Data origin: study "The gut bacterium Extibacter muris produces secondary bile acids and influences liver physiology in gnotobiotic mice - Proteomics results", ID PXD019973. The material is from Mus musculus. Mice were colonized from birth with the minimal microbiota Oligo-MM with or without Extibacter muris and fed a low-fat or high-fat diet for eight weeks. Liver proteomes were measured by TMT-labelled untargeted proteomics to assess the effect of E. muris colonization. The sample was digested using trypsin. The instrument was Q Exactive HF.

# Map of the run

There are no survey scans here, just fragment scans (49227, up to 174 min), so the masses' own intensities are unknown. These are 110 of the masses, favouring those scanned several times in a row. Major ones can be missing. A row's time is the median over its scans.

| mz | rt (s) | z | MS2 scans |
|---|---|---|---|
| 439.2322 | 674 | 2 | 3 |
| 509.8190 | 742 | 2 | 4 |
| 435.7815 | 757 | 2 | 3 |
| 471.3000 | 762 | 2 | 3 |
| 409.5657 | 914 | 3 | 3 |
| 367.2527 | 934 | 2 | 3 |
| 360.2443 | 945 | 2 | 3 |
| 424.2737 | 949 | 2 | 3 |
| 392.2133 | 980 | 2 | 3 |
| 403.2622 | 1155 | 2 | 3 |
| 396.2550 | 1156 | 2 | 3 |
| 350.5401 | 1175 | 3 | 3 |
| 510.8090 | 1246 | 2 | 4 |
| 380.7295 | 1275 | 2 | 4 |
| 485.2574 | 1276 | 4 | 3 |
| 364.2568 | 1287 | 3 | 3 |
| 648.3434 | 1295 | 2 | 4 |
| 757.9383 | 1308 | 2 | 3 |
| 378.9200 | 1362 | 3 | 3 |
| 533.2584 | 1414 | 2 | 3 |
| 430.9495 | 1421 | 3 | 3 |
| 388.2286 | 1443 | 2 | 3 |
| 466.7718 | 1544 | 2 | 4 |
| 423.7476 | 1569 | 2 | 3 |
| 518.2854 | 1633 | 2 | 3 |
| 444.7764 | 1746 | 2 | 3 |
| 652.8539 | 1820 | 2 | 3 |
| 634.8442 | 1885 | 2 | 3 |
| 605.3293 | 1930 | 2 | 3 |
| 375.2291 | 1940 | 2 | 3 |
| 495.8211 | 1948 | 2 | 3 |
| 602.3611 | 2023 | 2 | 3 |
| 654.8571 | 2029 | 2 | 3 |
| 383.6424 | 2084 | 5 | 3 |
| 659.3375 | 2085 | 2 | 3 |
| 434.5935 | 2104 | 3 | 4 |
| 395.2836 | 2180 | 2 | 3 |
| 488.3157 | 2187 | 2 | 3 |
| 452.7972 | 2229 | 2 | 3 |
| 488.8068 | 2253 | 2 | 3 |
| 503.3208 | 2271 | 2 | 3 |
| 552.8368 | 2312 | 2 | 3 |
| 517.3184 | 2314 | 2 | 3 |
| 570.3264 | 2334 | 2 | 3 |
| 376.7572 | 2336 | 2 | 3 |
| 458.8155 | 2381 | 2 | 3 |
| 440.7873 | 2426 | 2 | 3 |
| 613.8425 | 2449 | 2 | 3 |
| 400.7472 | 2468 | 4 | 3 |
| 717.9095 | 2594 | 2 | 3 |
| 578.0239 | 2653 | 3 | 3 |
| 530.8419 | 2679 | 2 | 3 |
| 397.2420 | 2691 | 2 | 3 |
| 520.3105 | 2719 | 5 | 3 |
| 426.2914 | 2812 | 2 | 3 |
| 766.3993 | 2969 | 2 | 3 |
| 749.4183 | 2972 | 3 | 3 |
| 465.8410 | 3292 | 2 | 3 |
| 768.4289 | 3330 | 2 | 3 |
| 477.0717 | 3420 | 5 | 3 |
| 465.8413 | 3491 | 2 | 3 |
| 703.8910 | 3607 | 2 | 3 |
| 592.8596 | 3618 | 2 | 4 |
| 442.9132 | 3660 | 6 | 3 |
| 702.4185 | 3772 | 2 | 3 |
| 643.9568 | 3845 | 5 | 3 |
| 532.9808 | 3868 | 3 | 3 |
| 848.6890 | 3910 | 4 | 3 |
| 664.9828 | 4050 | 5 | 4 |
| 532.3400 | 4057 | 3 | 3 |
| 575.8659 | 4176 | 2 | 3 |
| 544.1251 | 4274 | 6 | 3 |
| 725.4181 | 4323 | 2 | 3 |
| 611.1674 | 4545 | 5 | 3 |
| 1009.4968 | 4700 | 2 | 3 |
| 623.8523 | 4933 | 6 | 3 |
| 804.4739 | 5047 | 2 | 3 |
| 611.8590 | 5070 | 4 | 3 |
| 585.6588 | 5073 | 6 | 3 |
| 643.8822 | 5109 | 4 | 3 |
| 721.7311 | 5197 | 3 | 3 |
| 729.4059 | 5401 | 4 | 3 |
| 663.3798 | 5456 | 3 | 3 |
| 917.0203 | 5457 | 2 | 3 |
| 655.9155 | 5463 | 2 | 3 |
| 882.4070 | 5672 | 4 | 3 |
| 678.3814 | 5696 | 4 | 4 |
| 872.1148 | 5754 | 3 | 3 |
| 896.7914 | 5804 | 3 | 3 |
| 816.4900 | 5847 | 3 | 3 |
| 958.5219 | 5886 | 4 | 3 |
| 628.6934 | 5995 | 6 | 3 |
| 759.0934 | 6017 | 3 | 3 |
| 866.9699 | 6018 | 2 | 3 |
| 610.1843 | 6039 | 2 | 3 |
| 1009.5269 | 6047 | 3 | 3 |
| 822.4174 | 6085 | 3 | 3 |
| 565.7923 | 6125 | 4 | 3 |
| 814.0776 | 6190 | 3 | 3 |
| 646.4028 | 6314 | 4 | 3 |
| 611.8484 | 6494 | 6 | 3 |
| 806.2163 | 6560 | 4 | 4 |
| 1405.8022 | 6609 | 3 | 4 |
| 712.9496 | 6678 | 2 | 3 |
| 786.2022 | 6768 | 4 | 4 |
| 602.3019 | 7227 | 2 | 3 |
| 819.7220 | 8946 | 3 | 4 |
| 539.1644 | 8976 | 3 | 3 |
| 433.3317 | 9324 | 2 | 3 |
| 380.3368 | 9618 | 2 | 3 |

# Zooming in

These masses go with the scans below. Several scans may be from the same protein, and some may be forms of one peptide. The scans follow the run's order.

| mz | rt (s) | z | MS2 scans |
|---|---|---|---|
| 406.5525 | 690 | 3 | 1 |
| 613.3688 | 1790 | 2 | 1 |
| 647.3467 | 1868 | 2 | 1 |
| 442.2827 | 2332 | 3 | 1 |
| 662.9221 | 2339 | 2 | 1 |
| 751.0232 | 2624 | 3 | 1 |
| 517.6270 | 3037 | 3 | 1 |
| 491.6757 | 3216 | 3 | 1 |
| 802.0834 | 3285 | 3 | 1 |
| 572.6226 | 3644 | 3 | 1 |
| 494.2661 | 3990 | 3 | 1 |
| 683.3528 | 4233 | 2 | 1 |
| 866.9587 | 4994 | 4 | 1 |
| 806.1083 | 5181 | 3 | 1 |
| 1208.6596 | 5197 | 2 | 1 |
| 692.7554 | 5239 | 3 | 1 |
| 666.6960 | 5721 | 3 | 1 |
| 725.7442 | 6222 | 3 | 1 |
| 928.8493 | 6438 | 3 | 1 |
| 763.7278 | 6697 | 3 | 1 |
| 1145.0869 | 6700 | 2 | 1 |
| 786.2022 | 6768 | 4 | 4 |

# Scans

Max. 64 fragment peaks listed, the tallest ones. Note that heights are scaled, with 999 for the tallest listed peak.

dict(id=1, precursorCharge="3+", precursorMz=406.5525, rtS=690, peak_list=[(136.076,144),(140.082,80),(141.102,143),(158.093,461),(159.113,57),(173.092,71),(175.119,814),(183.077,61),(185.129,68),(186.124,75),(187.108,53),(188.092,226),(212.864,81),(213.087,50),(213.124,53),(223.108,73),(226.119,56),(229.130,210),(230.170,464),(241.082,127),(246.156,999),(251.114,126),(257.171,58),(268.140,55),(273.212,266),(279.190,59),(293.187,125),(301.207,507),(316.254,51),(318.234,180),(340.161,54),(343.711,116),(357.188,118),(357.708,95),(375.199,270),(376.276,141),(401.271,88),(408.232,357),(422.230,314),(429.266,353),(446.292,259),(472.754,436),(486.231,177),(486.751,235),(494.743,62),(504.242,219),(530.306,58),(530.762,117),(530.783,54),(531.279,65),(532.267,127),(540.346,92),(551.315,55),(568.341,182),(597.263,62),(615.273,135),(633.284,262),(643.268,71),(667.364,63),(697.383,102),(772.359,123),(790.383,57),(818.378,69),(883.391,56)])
Ion assignments:
158.093 y(1)-NH3
175.119 y(1)
229.130 y(2)-NH3
230.170 intact tag
246.156 y(2)
273.212 a(1)
293.187 b(3)²⁺
301.207 b(1)
357.188 y(3)-H2O
357.708 b(4)²⁺
375.199 y(3)
401.271 a(2)
422.230 b(5)²⁺
429.266 b(2)
486.231 y(4)-H2O
486.751 b(6)²⁺
504.242 y(4)
568.341 b(3)-NH3
615.273 y(5)-H2O
633.284 y(5)
697.383 b(4)-NH3
772.359 y(6)-NH3
Putative peptide: [TMT6plex]-AQREEEAR [high]

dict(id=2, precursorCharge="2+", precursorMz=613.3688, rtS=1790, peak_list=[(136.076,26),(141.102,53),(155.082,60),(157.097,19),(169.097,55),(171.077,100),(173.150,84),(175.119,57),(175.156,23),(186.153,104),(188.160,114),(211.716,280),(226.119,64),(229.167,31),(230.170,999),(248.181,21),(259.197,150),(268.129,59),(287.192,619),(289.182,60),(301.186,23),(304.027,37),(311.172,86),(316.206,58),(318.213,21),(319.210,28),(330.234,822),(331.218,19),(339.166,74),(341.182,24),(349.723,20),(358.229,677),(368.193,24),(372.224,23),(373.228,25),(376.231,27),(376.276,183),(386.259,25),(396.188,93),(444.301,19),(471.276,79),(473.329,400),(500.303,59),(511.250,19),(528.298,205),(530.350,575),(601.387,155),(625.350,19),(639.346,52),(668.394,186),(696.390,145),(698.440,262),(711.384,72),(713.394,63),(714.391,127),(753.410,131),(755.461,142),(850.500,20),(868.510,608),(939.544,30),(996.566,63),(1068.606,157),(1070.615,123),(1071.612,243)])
Ion assignments:
141.102 int(AP-CO)
155.082 int(PG)
169.097 int(AP)
226.119 int(APG)
230.170 intact tag
259.197 a(1)
287.192 b(1)
330.234 a(2)
339.166 int(PGSP)
358.229 b(2)
376.276 y(1)
396.188 int(PGSPG)
473.329 y(2)
530.350 y(3)
668.394 a(6)
696.390 b(6)
753.410 b(7)
850.500 y(7)-H2O
868.510 y(7)
939.544 y(8)
Putative peptide: [TMT6plex]-GAPGSPGPK[TMT6plex] [high]

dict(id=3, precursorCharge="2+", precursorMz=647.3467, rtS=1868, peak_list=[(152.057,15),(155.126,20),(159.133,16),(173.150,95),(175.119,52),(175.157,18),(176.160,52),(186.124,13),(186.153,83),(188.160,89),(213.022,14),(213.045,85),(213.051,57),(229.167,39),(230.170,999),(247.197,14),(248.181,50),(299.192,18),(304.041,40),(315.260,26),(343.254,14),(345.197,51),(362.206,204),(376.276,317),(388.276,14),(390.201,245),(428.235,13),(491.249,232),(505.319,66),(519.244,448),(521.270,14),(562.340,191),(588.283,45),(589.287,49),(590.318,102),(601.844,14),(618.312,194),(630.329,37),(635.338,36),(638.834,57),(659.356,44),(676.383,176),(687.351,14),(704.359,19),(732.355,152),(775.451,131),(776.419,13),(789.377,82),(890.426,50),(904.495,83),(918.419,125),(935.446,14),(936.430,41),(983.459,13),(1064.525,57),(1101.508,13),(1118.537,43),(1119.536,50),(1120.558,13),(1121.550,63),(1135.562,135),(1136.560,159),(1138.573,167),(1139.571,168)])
Ion assignments:
230.170 intact tag
362.206 a(1)
376.276 y(1)
390.201 b(1)
491.249 a(2)
505.319 y(2)
519.244 b(2)
562.340 y(3)
590.318 a(3)
618.312 b(3)
638.834 precursor-NH3²⁺
659.356 y(4)-NH3
676.383 y(4)
704.359 a(4)
732.355 b(4)
775.451 y(5)
789.377 b(5)
890.426 a(6)
904.495 y(6)
918.419 b(6)
Putative peptide: [TMT6plex]-C[Carbamidomethyl]EVNGEK[TMT6plex] [high]

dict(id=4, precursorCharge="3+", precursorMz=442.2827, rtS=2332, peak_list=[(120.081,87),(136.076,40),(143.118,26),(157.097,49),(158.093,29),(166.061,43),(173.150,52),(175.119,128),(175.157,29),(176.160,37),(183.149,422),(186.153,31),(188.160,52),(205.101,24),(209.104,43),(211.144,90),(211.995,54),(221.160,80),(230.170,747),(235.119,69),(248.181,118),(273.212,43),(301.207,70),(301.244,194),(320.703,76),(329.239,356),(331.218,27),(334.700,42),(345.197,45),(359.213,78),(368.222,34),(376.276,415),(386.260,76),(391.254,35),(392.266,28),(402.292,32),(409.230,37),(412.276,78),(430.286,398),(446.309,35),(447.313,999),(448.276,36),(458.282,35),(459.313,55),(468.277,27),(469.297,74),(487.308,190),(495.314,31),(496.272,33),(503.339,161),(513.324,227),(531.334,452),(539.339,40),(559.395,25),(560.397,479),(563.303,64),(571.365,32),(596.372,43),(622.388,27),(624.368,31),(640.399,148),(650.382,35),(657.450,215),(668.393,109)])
Ion assignments:
183.149 int(PL-CO)
211.144 int(PL)
230.170 intact tag
235.119 int(HP)
301.244 a(1)
329.239 b(1)
334.700 b(4)²⁺
376.276 y(1)
402.292 a(2)
412.276 b(2)-H2O
430.286 b(2)
447.313 y(2)
503.339 a(3)
513.324 b(3)-H2O
531.334 b(3)
560.397 y(3)
640.399 a(4)
650.382 b(4)-H2O
657.450 y(4)
668.393 b(4)
Putative peptide: [TMT6plex]-VTTHPLAK[TMT6plex] [high]

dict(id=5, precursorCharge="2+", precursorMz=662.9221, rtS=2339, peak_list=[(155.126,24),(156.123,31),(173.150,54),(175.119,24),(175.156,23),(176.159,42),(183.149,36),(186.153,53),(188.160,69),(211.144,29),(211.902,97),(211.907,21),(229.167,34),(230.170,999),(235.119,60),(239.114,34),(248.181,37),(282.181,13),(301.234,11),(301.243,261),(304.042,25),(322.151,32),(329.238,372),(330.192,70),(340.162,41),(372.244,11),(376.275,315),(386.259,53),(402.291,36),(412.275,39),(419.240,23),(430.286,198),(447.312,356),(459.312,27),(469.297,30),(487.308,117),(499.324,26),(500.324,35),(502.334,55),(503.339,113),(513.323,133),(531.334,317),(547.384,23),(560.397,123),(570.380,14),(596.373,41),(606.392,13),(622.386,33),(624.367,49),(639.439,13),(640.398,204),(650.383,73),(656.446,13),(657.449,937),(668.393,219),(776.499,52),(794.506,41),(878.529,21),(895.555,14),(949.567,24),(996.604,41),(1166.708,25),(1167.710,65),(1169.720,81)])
The same neutral mass as scan 4, at another charge and at about the same time. Recurring here: scan 4's b(1), b(2), b(3), b(4), y(1), y(2), y(3) and y(4).
Ion assignments:
183.149 int(PL-CO)
211.144 int(PL)
230.170 intact tag
235.119 int(HP)
239.114 int(TH)
282.181 int(PLA)
301.243 a(1)
322.151 int(TTH-H2O)
329.238 b(1)
340.162 int(TTH)
376.275 y(1)
402.291 a(2)
412.275 b(2)-H2O
419.240 int(HPLA)
430.286 b(2)
447.312 y(2)
503.339 a(3)
513.323 b(3)-H2O
531.334 b(3)
560.397 y(3)
639.439 y(4)-H2O
640.398 a(4)
650.383 b(4)-H2O
657.449 y(4)
668.393 b(4)
794.506 y(5)
878.529 b(6)
895.555 y(6)
949.567 b(7)
996.604 y(7)
Putative peptide: [TMT6plex]-VTTHPLAK[TMT6plex] [high]

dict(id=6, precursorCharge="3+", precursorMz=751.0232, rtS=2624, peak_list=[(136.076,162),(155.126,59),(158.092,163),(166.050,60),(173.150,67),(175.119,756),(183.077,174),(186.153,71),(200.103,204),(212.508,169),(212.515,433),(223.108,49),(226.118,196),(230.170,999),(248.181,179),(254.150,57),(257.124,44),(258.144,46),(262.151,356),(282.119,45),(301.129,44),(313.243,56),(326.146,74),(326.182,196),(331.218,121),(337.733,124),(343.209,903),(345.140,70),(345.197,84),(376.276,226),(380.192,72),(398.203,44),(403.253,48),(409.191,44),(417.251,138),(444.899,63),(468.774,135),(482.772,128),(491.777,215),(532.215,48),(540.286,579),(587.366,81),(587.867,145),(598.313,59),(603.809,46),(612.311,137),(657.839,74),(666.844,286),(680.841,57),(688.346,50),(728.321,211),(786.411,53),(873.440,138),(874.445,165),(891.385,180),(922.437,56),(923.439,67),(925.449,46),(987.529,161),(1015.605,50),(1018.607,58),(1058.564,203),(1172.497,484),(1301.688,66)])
Ion assignments:
136.076 immonium Y
158.092 y(1)-NH3
175.119 y(1)
230.170 intact tag
262.151 y(2)
282.119 int(GSH)
345.197 b(1)
417.251 b(3)²⁺
482.772 b(4)²⁺
540.286 b(5)²⁺
612.311 b(7)²⁺
680.841 b(8)²⁺
728.321 y(6)
891.385 y(7)
1172.497 y(10)
Putative peptide: [TMT6plex]-DK[TMT6plex]MMN[Deamidated]GSHYSYSESR [high]

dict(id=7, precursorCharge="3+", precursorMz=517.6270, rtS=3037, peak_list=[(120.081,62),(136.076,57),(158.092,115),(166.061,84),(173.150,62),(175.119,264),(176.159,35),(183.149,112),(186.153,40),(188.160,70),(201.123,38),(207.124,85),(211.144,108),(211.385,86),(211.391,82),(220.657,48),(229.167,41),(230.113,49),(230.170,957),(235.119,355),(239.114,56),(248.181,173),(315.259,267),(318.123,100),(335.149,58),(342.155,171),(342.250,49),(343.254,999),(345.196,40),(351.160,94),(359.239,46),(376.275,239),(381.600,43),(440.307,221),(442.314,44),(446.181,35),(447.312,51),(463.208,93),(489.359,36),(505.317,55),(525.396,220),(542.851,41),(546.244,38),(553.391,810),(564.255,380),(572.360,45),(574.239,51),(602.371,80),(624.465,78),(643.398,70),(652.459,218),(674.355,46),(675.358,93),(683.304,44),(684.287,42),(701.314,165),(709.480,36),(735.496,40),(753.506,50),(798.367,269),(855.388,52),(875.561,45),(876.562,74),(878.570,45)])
Ion assignments:
158.092 y(1)-NH3
175.119 y(1)
183.149 int(PL-CO)
201.123 int(VT)
207.124 int(PH-CO)
211.144 int(PL)
230.113 int(TQ)
230.170 intact tag
235.119 int(PH)
239.114 int(HT)
315.259 a(1)
318.123 y(2)-NH3
335.149 y(2)
342.155 y(5)-H2O²⁺
343.254 b(1)
351.160 y(5)²⁺
440.307 b(2)
446.181 y(3)-NH3
463.208 y(3)
525.396 a(3)
546.244 y(4)-H2O
553.391 b(3)
564.255 y(4)
624.465 a(4)
652.459 b(4)
683.304 y(5)-H2O
684.287 y(5)-NH3
701.314 y(5)
735.496 b(5)-H2O
753.506 b(5)
798.367 y(6)
Putative peptide: [TMT6plex]-LPLVTPHTQC[Carbamidomethyl]R [high]

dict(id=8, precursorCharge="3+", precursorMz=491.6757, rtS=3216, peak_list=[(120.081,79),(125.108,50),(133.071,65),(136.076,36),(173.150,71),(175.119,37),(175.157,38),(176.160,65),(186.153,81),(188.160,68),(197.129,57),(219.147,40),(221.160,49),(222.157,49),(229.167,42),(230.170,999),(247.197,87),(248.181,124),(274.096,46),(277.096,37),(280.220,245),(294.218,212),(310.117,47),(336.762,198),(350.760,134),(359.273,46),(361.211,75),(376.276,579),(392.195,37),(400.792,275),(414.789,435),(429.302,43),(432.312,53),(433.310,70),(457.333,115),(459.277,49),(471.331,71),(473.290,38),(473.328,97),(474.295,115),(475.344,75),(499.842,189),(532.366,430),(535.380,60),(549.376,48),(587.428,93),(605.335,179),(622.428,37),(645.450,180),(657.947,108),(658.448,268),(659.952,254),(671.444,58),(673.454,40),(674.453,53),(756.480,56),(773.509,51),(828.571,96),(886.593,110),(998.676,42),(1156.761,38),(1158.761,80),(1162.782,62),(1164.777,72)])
Ion assignments:
230.170 intact tag
294.218 b(1)²⁺
350.760 b(2)²⁺
376.276 y(1)
414.789 b(3)²⁺
457.333 y(2)-H2O
471.331 b(4)²⁺
475.344 y(2)
499.842 b(5)²⁺
532.366 y(3)
549.376 b(6)²⁺
587.428 b(1)
645.450 y(4)
756.480 y(5)-NH3
773.509 y(5)
828.571 b(3)
886.593 y(6)
998.676 b(5)
Putative peptide: [TMT6plex]-K[TMT6plex]LQIGVK[TMT6plex] [high]

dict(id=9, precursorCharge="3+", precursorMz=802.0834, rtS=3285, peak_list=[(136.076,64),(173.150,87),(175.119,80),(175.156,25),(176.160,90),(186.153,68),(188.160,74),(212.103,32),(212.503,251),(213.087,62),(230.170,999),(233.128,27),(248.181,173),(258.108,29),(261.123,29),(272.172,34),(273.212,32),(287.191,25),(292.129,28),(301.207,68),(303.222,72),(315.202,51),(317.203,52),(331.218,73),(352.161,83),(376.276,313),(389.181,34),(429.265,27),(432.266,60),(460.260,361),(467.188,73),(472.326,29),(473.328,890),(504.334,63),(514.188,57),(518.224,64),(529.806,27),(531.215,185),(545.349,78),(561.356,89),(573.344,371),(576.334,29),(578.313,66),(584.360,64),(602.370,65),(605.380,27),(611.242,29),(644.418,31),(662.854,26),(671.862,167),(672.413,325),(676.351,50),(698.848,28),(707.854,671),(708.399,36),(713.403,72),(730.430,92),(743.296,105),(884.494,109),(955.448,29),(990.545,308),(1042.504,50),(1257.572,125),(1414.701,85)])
Ion assignments:
136.076 immonium Y
213.087 int(PD)
230.170 intact tag
233.128 int(PY-CO)
258.108 int(QE)
261.123 int(PY)
292.129 int(YQ)
303.222 a(1)
331.218 b(1)
376.276 y(1)
389.181 int(PYQ)
432.266 a(2)
460.260 b(2)
473.328 y(2)
518.224 int(PYQE)
545.349 a(3)
573.344 b(3)
578.313 b(8)²⁺
584.360 y(3)-H2O
602.370 y(3)
644.418 a(4)
672.413 b(4)
698.848 b(11)-H2O²⁺
707.854 b(11)²⁺
713.403 y(4)-NH3
730.430 y(4)
884.494 b(6)
990.545 y(6)
1414.701 b(11)
Putative peptide: [TMT6plex]-TEIVPDRDGSDPYQEPK[TMT6plex] [high]

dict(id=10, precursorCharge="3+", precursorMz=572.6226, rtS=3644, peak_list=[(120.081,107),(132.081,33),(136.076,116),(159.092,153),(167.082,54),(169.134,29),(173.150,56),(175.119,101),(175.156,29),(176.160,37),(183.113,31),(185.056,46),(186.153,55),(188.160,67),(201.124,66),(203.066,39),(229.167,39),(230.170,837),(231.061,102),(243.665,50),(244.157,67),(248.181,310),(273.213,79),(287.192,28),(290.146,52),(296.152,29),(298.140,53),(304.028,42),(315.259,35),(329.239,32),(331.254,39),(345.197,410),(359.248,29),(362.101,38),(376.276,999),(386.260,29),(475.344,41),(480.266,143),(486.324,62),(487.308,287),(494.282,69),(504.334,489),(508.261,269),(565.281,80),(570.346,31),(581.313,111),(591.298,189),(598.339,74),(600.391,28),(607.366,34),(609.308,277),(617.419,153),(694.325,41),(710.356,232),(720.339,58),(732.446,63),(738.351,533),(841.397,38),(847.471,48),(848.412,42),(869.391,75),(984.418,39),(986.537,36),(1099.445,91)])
Ion assignments:
136.076 immonium Y
203.066 int(N[Deamidated]D-CO)
230.170 intact tag
231.061 int(N[Deamidated]D)
244.157 y(2)-NH3²⁺
345.197 b(1)
359.248 y(1)-NH3
362.101 int(MN[Deamidated]D)
376.276 y(1)
480.266 a(2)
486.324 y(2)-H2O
487.308 y(2)-NH3
504.334 y(2)
508.261 b(2)
581.313 a(3)
591.298 b(3)-H2O
600.391 y(3)-NH3
609.308 b(3)
617.419 y(3)
710.356 a(4)
720.339 b(4)-H2O
732.446 y(4)
738.351 b(4)
841.397 a(5)
847.471 y(5)
869.391 b(5)
984.418 b(6)
1099.445 b(7)
Putative peptide: [TMT6plex]-DYTEMN[Deamidated]DLQK[TMT6plex] [high]

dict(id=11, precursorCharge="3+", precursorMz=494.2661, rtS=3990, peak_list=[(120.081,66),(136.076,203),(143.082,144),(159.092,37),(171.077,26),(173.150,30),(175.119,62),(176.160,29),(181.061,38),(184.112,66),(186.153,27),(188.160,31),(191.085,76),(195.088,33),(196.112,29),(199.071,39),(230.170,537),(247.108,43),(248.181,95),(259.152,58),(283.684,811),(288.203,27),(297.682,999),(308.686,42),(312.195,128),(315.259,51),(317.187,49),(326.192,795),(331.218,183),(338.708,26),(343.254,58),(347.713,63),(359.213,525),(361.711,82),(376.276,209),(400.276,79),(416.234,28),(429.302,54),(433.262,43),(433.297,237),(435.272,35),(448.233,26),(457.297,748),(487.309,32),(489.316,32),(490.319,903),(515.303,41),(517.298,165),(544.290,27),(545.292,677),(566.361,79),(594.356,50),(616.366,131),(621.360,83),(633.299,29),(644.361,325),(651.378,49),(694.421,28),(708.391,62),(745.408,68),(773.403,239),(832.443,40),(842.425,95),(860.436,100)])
Ion assignments:
159.092 immonium W
230.170 intact tag
331.218 a(1)
359.213 b(1)
376.276 y(1)
433.297 y(2)
490.319 y(3)
517.298 a(2)
545.292 b(2)
616.366 a(3)
621.360 y(4)
644.361 b(3)
708.391 y(5)
745.408 a(4)
773.403 b(4)
832.443 a(5)
842.425 b(5)-H2O
860.436 b(5)
Putative peptide: [TMT6plex]-EWVESMGGK[TMT6plex] [high]

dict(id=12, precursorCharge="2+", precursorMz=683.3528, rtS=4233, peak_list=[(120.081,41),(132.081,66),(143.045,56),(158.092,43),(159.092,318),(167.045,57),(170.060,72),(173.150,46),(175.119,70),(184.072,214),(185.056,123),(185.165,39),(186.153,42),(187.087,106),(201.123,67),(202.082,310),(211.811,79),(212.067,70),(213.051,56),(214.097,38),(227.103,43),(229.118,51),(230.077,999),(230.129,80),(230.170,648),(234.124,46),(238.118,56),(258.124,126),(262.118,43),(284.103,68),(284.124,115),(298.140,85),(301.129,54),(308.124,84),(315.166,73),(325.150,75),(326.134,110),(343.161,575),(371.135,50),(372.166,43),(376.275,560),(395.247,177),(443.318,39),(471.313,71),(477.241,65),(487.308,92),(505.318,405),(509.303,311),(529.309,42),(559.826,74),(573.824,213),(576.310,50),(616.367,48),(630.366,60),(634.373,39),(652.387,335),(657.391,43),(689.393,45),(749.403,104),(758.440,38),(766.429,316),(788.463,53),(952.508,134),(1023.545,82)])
Ion assignments:
120.081 immonium F
159.092 immonium W
201.123 int(DI-CO)
202.082 a(2)
212.067 b(2)-H2O
213.051 b(2)-NH3
229.118 int(DI)
230.077 b(2)
230.129 int(AW-CO)
230.170 intact tag
234.124 int(NF-CO)
258.124 int(AW)
262.118 int(NF)
301.129 int(WN)
315.166 a(3)
325.150 b(3)-H2O
326.134 b(3)-NH3
343.161 b(3)
372.166 int(AWN)
376.275 y(1)
487.308 y(2)-H2O
505.318 y(2)
634.373 y(3)-H2O
652.387 y(3)
749.403 y(4)-NH3
766.429 y(4)
952.508 y(5)
1023.545 y(6)
Putative peptide: NDIAWNFEK[TMT6plex] [high]

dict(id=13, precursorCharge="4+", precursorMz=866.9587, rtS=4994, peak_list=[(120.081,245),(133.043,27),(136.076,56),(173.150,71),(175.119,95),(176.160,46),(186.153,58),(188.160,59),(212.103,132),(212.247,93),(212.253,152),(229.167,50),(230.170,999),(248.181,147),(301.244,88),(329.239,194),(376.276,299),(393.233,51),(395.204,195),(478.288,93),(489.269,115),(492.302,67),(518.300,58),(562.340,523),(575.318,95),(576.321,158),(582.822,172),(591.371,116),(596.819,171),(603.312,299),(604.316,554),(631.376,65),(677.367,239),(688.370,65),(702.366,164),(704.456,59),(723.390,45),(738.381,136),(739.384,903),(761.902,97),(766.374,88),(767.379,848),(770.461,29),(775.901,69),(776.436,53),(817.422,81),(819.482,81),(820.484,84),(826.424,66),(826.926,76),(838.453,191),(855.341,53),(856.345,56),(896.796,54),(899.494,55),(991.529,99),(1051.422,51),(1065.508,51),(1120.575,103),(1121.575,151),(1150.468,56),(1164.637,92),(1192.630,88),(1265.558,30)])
Ion assignments:
120.081 immonium F
133.043 immonium C(cam)
136.076 immonium Y
212.103 int(PGG)
230.170 intact tag
376.276 y(1)
393.233 b(1)
492.302 b(2)
562.340 y(3)
596.819 b(9)²⁺
631.376 b(3)-NH3
677.367 y(4)
702.366 b(11)²⁺
775.901 b(12)²⁺
776.436 y(5)
817.422 b(13)-H2O²⁺
826.424 b(13)²⁺
826.926 b(13)²⁺ iso1
899.494 b(7)-NH3
1065.508 y(7)
1164.637 a(9)
1192.630 b(9)
Putative peptide: [TMT6plex]-YVRPGGGFEPNFTLFEK[TMT6plex]C[Carbamidomethyl]EVN[Deamidated]GEK[TMT6plex] with an M+2 precursor [fairly high]

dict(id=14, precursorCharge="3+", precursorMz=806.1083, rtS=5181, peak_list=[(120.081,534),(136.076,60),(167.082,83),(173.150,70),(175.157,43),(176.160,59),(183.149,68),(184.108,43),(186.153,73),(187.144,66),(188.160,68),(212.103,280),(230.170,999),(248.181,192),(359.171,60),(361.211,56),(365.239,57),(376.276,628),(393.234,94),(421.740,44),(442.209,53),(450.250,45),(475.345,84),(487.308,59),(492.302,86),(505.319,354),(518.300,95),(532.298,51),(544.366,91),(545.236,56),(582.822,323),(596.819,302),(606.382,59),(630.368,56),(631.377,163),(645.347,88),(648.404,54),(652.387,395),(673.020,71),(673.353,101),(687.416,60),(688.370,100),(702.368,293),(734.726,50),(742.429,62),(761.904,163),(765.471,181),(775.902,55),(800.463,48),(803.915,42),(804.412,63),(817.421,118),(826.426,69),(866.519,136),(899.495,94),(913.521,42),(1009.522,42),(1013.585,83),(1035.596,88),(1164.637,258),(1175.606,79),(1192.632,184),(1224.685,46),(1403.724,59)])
Ion assignments:
120.081 immonium F
136.076 immonium Y
184.108 int(PN-CO)
212.103 int(PN)
230.170 intact tag
359.171 int(PNF)
365.239 a(1)
376.276 y(1)
393.234 b(1)
421.740 b(6)-NH3²⁺
450.250 b(7)-NH3²⁺
487.308 y(2)-H2O
492.302 b(2)
505.319 y(2)
532.298 b(8)²⁺
545.236 int(PGGGFE)
596.819 b(9)²⁺
631.377 b(3)-NH3
645.347 b(10)²⁺
648.404 b(3)
652.387 y(3)
702.368 b(11)²⁺
765.471 y(4)
775.902 b(12)²⁺
817.421 b(13)-H2O²⁺
826.426 b(13)²⁺
866.519 y(5)
899.495 b(7)-NH3
1013.585 y(6)
1164.637 a(9)
1175.606 b(9)-NH3
1192.632 b(9)
1224.685 y(8)
1403.724 b(11)
Putative peptide: [TMT6plex]-YVRPGGGFEPNFTLFEK[TMT6plex] [high]

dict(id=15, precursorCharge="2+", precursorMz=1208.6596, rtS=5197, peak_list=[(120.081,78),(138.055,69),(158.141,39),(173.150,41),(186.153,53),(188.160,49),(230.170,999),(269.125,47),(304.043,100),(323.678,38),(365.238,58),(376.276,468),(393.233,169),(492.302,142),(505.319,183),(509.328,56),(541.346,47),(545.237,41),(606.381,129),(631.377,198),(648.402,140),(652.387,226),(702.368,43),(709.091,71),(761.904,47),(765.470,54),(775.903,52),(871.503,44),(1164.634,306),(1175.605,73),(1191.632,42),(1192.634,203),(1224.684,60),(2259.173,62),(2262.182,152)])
The same neutral mass as scan 14, at another charge and at about the same time. Recurring here: that scan's b(9), b(11)²⁺, b(12)²⁺, y(1), y(2), y(3), y(4) and y(8).
Ion assignments:
120.081 immonium F
230.170 intact tag
269.125 int(PGGG)
365.238 a(1)
376.276 y(1)
393.233 b(1)
492.302 b(2)
505.319 y(2)
545.237 int(PGGGFE)
631.377 b(3)-NH3
648.402 b(3)
652.387 y(3)
702.368 b(11)²⁺
765.470 y(4)
775.903 b(12)²⁺
1164.634 a(9)
1175.605 b(9)-NH3
1192.634 b(9)
1224.684 y(8)
Putative peptide: [TMT6plex]-YVRPGGGFEPNFTLFEK[TMT6plex] [high]

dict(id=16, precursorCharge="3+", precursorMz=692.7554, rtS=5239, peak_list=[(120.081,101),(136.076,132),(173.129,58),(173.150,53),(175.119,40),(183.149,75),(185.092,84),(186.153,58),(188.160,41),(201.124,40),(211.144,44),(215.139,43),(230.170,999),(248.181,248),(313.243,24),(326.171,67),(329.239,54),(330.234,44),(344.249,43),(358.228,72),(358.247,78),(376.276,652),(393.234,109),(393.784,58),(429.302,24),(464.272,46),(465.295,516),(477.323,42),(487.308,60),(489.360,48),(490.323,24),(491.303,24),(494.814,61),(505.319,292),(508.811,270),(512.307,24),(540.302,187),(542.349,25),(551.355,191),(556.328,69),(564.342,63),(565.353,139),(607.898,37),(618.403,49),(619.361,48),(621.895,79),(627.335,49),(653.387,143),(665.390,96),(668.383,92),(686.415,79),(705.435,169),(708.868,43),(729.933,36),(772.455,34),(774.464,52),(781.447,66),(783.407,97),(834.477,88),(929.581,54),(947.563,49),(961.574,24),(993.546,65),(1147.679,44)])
Ion assignments:
173.129 int(SL-CO)
201.124 int(SL)
230.170 intact tag
330.234 a(1)
358.228 b(1)
358.247 b(2)²⁺
376.276 y(1)
465.295 b(4)²⁺
487.308 y(2)-H2O
505.319 y(2)
508.811 b(5)²⁺
565.353 b(6)²⁺
618.403 y(3)
621.895 b(7)²⁺
686.415 b(8)²⁺
705.435 y(4)
729.933 b(9)²⁺
834.477 y(5)
929.581 b(4)
947.563 y(6)
1147.679 y(8)
Putative peptide: [TMT6plex]-QK[TMT6plex]VDSLLESLEK[TMT6plex] [high]

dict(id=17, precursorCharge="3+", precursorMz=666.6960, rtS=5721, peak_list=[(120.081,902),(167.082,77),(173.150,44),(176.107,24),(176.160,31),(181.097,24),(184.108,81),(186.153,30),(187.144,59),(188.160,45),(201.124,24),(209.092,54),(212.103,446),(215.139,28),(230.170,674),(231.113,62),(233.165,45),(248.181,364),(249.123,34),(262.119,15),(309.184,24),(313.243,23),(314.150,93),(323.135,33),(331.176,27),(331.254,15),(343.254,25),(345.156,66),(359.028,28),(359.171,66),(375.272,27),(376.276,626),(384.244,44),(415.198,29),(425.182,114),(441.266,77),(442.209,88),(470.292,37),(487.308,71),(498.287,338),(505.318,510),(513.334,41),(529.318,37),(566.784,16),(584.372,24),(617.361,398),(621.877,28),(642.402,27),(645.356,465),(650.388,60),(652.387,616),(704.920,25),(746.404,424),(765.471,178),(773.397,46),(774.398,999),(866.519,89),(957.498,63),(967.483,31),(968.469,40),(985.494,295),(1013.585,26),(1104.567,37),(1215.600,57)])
Relative to scan 14, the neutral mass is about 418.24 Da lighter. Shared peaks include that scan's y(1), y(2), y(3), y(4), y(5) and y(6). Moved by the same mass: scan 14's b(9) to 774.398 (b(6) here), b(11) to 985.494 (b(8) here).
Ion assignments:
120.081 immonium F
184.108 int(PN-CO)
187.144 int(TL-CO)
212.103 int(PN)
215.139 int(TL)
230.170 intact tag
231.113 int(FT-H2O)
249.123 int(FT)
262.119 int(NF)
359.171 int(PNF)
376.276 y(1)
384.244 b(2)
441.266 b(3)
470.292 a(4)
487.308 y(2)-H2O
498.287 b(4)
505.318 y(2)
617.361 a(5)
645.356 b(5)
652.387 y(3)
746.404 a(6)
765.471 y(4)
774.398 b(6)
866.519 y(5)
957.498 a(8)
967.483 b(8)-H2O
968.469 b(8)-NH3
985.494 b(8)
1013.585 y(6)
1215.600 b(10)-H2O
Putative peptide: [TMT6plex]-PGGGFEPNFTLFEK[TMT6plex] [high]

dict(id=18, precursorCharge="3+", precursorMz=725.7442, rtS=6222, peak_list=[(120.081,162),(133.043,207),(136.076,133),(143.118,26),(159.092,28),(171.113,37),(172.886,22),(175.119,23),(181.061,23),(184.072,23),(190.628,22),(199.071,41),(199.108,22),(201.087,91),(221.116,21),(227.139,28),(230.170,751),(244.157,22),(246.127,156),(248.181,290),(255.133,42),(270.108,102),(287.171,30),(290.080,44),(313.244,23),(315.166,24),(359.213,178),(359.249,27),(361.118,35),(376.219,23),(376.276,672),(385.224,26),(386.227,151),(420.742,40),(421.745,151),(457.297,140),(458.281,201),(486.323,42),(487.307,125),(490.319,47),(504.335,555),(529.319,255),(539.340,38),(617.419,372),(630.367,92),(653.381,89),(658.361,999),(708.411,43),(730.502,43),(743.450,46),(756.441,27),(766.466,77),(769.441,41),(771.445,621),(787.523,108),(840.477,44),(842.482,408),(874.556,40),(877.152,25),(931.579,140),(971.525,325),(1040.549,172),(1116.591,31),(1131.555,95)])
Ion assignments:
133.043 immonium C(cam)
143.118 int(VA-CO)
171.113 int(VA)
201.087 int(AE)
230.170 intact tag
244.157 y(2)-NH3²⁺
290.080 int(EC[Carbamidomethyl])
315.166 int(IGSG)
359.213 b(1)
359.249 y(1)-NH3
361.118 int(AEC[Carbamidomethyl])
376.276 y(1)
458.281 b(2)
486.323 y(2)-H2O
487.307 y(2)-NH3
504.335 y(2)
529.319 b(3)
617.419 y(3)
630.367 a(4)
658.361 b(4)
730.502 y(4)
743.450 a(5)
771.445 b(5)
787.523 y(5)
842.482 b(6)
874.556 y(6)
931.579 y(7)
971.525 b(7)
1131.555 b(8)
Putative peptide: [TMT6plex]-EVAELAEC[Carbamidomethyl]IGSGLIQK[TMT6plex] [high]

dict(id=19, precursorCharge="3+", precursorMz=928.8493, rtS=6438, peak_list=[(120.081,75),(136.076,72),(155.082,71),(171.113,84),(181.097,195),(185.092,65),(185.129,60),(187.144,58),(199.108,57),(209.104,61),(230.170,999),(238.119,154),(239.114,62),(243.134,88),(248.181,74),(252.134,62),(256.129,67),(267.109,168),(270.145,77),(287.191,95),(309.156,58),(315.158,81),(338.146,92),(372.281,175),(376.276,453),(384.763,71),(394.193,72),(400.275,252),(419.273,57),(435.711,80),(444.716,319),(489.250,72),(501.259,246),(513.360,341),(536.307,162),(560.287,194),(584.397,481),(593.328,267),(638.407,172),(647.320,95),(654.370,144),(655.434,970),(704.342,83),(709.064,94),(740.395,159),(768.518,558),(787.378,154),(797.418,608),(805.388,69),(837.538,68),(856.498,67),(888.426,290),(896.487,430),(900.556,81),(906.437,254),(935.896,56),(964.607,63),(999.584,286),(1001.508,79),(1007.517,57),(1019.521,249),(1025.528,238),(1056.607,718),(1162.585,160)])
Ion assignments:
120.081 immonium F
155.082 int(GP)
171.113 int(PT-CO)
181.097 int(PT-H2O)
185.129 int(IA)
199.108 int(PT)
209.104 int(AH)
230.170 intact tag
238.119 int(GPT-H2O)
239.114 int(HE-CO)
252.134 int(PTA-H2O)
256.129 int(GPT)
267.109 int(HE)
270.145 int(PTA)
287.191 b(1)
338.146 int(AHE)
372.281 a(2)
376.276 y(1)
400.275 b(2)
513.360 b(3)
536.307 y(2)
584.397 b(4)
593.328 y(3)
655.434 b(5)
740.395 y(4)
768.518 b(6)
797.418 y(5)
896.487 y(6)
999.584 b(8)
1007.517 y(7)-H2O
1025.528 y(7)
1056.607 b(9)
1162.585 y(8)
Putative peptide: [TMT6plex]-GLIAAIC[Carbamidomethyl]AGPTALLAHEVGFGC[Carbamidomethyl]K[TMT6plex] [high]

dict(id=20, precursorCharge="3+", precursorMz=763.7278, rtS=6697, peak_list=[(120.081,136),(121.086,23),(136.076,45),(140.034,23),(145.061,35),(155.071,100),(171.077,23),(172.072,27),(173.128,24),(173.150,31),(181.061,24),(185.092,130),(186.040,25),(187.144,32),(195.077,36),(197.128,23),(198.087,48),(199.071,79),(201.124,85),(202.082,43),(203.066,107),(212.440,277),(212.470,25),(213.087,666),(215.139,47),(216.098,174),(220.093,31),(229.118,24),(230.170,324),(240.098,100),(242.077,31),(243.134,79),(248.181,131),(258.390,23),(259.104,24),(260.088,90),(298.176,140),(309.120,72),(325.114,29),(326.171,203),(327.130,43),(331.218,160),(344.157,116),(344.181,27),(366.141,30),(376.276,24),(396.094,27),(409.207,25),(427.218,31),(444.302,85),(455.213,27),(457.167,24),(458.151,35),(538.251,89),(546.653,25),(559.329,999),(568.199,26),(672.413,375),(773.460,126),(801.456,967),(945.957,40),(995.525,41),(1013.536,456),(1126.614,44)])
Ion assignments:
145.061 int(SG)
172.072 int(GN)
173.128 int(LS-CO)
185.092 int(PD-CO)
187.144 int(TL-CO)
197.128 int(TL-H2O)
198.087 int(SQ-H2O)
201.124 int(LS)
202.082 y(2)-H2O
203.066 y(2)-NH3
213.087 int(PD)
215.139 int(TL)
216.098 int(SQ)
220.093 y(2)
229.118 int(ID)
230.170 intact tag
243.134 int(IE)
259.104 y(3)-H2O
260.088 y(3)-NH3
326.171 int(PDI)
331.218 b(1)
344.157 int(SQQ)
344.181 int(IET)
444.302 b(2)
455.213 int(DIEP)
559.329 b(3)
672.413 b(4)
773.460 a(5)
801.456 b(5)
995.525 b(7)-H2O
1013.536 b(7)
1126.614 b(8)
Putative peptide: [TMT6plex]-TIDIEPDIETLLSQQSGNS [fairly high]

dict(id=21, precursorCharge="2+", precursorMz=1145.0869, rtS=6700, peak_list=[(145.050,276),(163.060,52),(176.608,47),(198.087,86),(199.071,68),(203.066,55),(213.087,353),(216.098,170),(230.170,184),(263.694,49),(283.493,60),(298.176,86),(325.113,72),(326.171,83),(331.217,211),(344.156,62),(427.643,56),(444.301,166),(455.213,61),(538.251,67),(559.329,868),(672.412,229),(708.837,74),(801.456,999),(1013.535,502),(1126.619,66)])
The same neutral mass as scan 20, at another charge and at about the same time. Recurring here: that scan's b(1), b(2), b(3), b(4), b(5), b(7) and b(8).
Ion assignments:
198.087 int(SQ-H2O)
203.066 y(2)-NH3
213.087 int(PD)
216.098 int(SQ)
230.170 intact tag
326.171 int(PDI)
331.217 b(1)
344.156 int(SQQ)
444.301 b(2)
455.213 int(DIEP)
559.329 b(3)
672.412 b(4)
801.456 b(5)
1013.535 b(7)
1126.619 b(8)
Putative peptide: [TMT6plex]-TIDIEPDIETLLSQQSGNS [fairly high]

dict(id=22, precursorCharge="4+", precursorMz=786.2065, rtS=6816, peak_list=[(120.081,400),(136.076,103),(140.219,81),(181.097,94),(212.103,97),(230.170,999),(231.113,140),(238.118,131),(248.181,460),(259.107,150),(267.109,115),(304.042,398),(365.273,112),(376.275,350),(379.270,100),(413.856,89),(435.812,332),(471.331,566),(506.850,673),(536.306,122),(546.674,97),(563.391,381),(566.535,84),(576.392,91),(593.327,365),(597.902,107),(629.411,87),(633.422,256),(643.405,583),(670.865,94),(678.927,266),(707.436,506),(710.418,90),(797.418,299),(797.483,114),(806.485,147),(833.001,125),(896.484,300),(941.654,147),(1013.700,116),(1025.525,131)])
Compared with scan 19, the neutral mass is about 357.27 Da heavier. The peaks in common include scan 19's y(1), y(2), y(3), y(5), y(6) and y(7). Shifted by that mass: scan 19's b(4) to 941.654 (b(5) here).
Ion assignments:
120.081 immonium F
230.170 intact tag
267.109 int(HE)
376.275 y(1)
379.270 b(3)²⁺
435.812 b(4)²⁺
471.331 b(5)²⁺
506.850 b(6)²⁺
536.306 y(2)
563.391 b(7)²⁺
593.327 y(3)
643.405 b(8)²⁺
678.927 b(9)²⁺
707.436 b(10)²⁺
797.418 y(5)
797.483 b(12)-H2O²⁺
806.485 b(12)²⁺
833.001 b(13)-H2O²⁺
896.484 y(6)
941.654 b(5)
1025.525 y(7)
Putative peptide: [TMT6plex]-K[TMT6plex]GLIAAIC[Carbamidomethyl]AGPTALLAHEVGFGC[Carbamidomethyl]K[TMT6plex] [high]

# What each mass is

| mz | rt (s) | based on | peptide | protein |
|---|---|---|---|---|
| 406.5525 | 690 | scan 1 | [TMT6plex]-AQREEEAR | St13 |
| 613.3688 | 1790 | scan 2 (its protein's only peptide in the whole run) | [TMT6plex]-GAPGSPGPK[TMT6plex] | Col24a1 (rests on one peptide) |
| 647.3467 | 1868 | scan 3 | [TMT6plex]-C[Carbamidomethyl]EVNGEK[TMT6plex] | Gpx1 |
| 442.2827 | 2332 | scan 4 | [TMT6plex]-VTTHPLAK[TMT6plex] | Park7 |
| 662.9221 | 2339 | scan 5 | [TMT6plex]-VTTHPLAK[TMT6plex] | Park7 |
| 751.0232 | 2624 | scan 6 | [TMT6plex]-DK[TMT6plex]MMN[Deamidated]GSHYSYSESR | Park7 |
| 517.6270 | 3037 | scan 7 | [TMT6plex]-LPLVTPHTQC[Carbamidomethyl]R | Psmc1 |
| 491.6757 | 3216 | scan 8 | [TMT6plex]-K[TMT6plex]LQIGVK[TMT6plex] | Fkbp2 |
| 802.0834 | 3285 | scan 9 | [TMT6plex]-TEIVPDRDGSDPYQEPK[TMT6plex] | Pcyt2 |
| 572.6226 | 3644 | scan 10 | [TMT6plex]-DYTEMN[Deamidated]DLQK[TMT6plex] | Gpx1 |
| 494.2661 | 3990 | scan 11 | [TMT6plex]-EWVESMGGK[TMT6plex] | St13 |
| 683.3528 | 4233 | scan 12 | NDIAWNFEK[TMT6plex] | Gpx1 |
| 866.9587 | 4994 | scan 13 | [TMT6plex]-YVRPGGGFEPNFTLFEK[TMT6plex]C[Carbamidomethyl]EVN[Deamidated]GEK[TMT6plex] with an M+2 precursor | Gpx1 |
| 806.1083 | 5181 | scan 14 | [TMT6plex]-YVRPGGGFEPNFTLFEK[TMT6plex] | Gpx1 |
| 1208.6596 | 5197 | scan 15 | [TMT6plex]-YVRPGGGFEPNFTLFEK[TMT6plex] | Gpx1 |
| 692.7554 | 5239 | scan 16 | [TMT6plex]-QK[TMT6plex]VDSLLESLEK[TMT6plex] | Hnrnpc |
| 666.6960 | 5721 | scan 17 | [TMT6plex]-PGGGFEPNFTLFEK[TMT6plex] | Gpx1 |
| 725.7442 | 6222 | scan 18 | [TMT6plex]-EVAELAEC[Carbamidomethyl]IGSGLIQK[TMT6plex] | Acsl1 |
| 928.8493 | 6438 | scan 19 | [TMT6plex]-GLIAAIC[Carbamidomethyl]AGPTALLAHEVGFGC[Carbamidomethyl]K[TMT6plex] | Park7 |
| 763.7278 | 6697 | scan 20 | [TMT6plex]-TIDIEPDIETLLSQQSGNS | Gpx1 |
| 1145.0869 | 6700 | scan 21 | [TMT6plex]-TIDIEPDIETLLSQQSGNS | Gpx1 |
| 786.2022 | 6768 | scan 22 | [TMT6plex]-K[TMT6plex]GLIAAIC[Carbamidomethyl]AGPTALLAHEVGFGC[Carbamidomethyl]K[TMT6plex] | Park7 |

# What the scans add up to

- Scans 1 and 11: 2 peptides of Hsc70-interacting protein (St13, Q99L47). These scans cover residues 33-41 and 263-270 of its 371 residues.
- Scans 3, 10, 12, 13, 14, 15, 17, 20 and 21: 7 peptides of Glutathione peroxidase 1 (Gpx1, P11352). These scans cover residues 53-62, 96-119, 156-164 and 183-201 of its 201 residues.
- Scans 4, 5, 6, 19 and 22: 4 peptides of Parkinson disease protein 7 homolog (Park7, Q99LX0). These scans cover residues 99-145 of its 189 residues.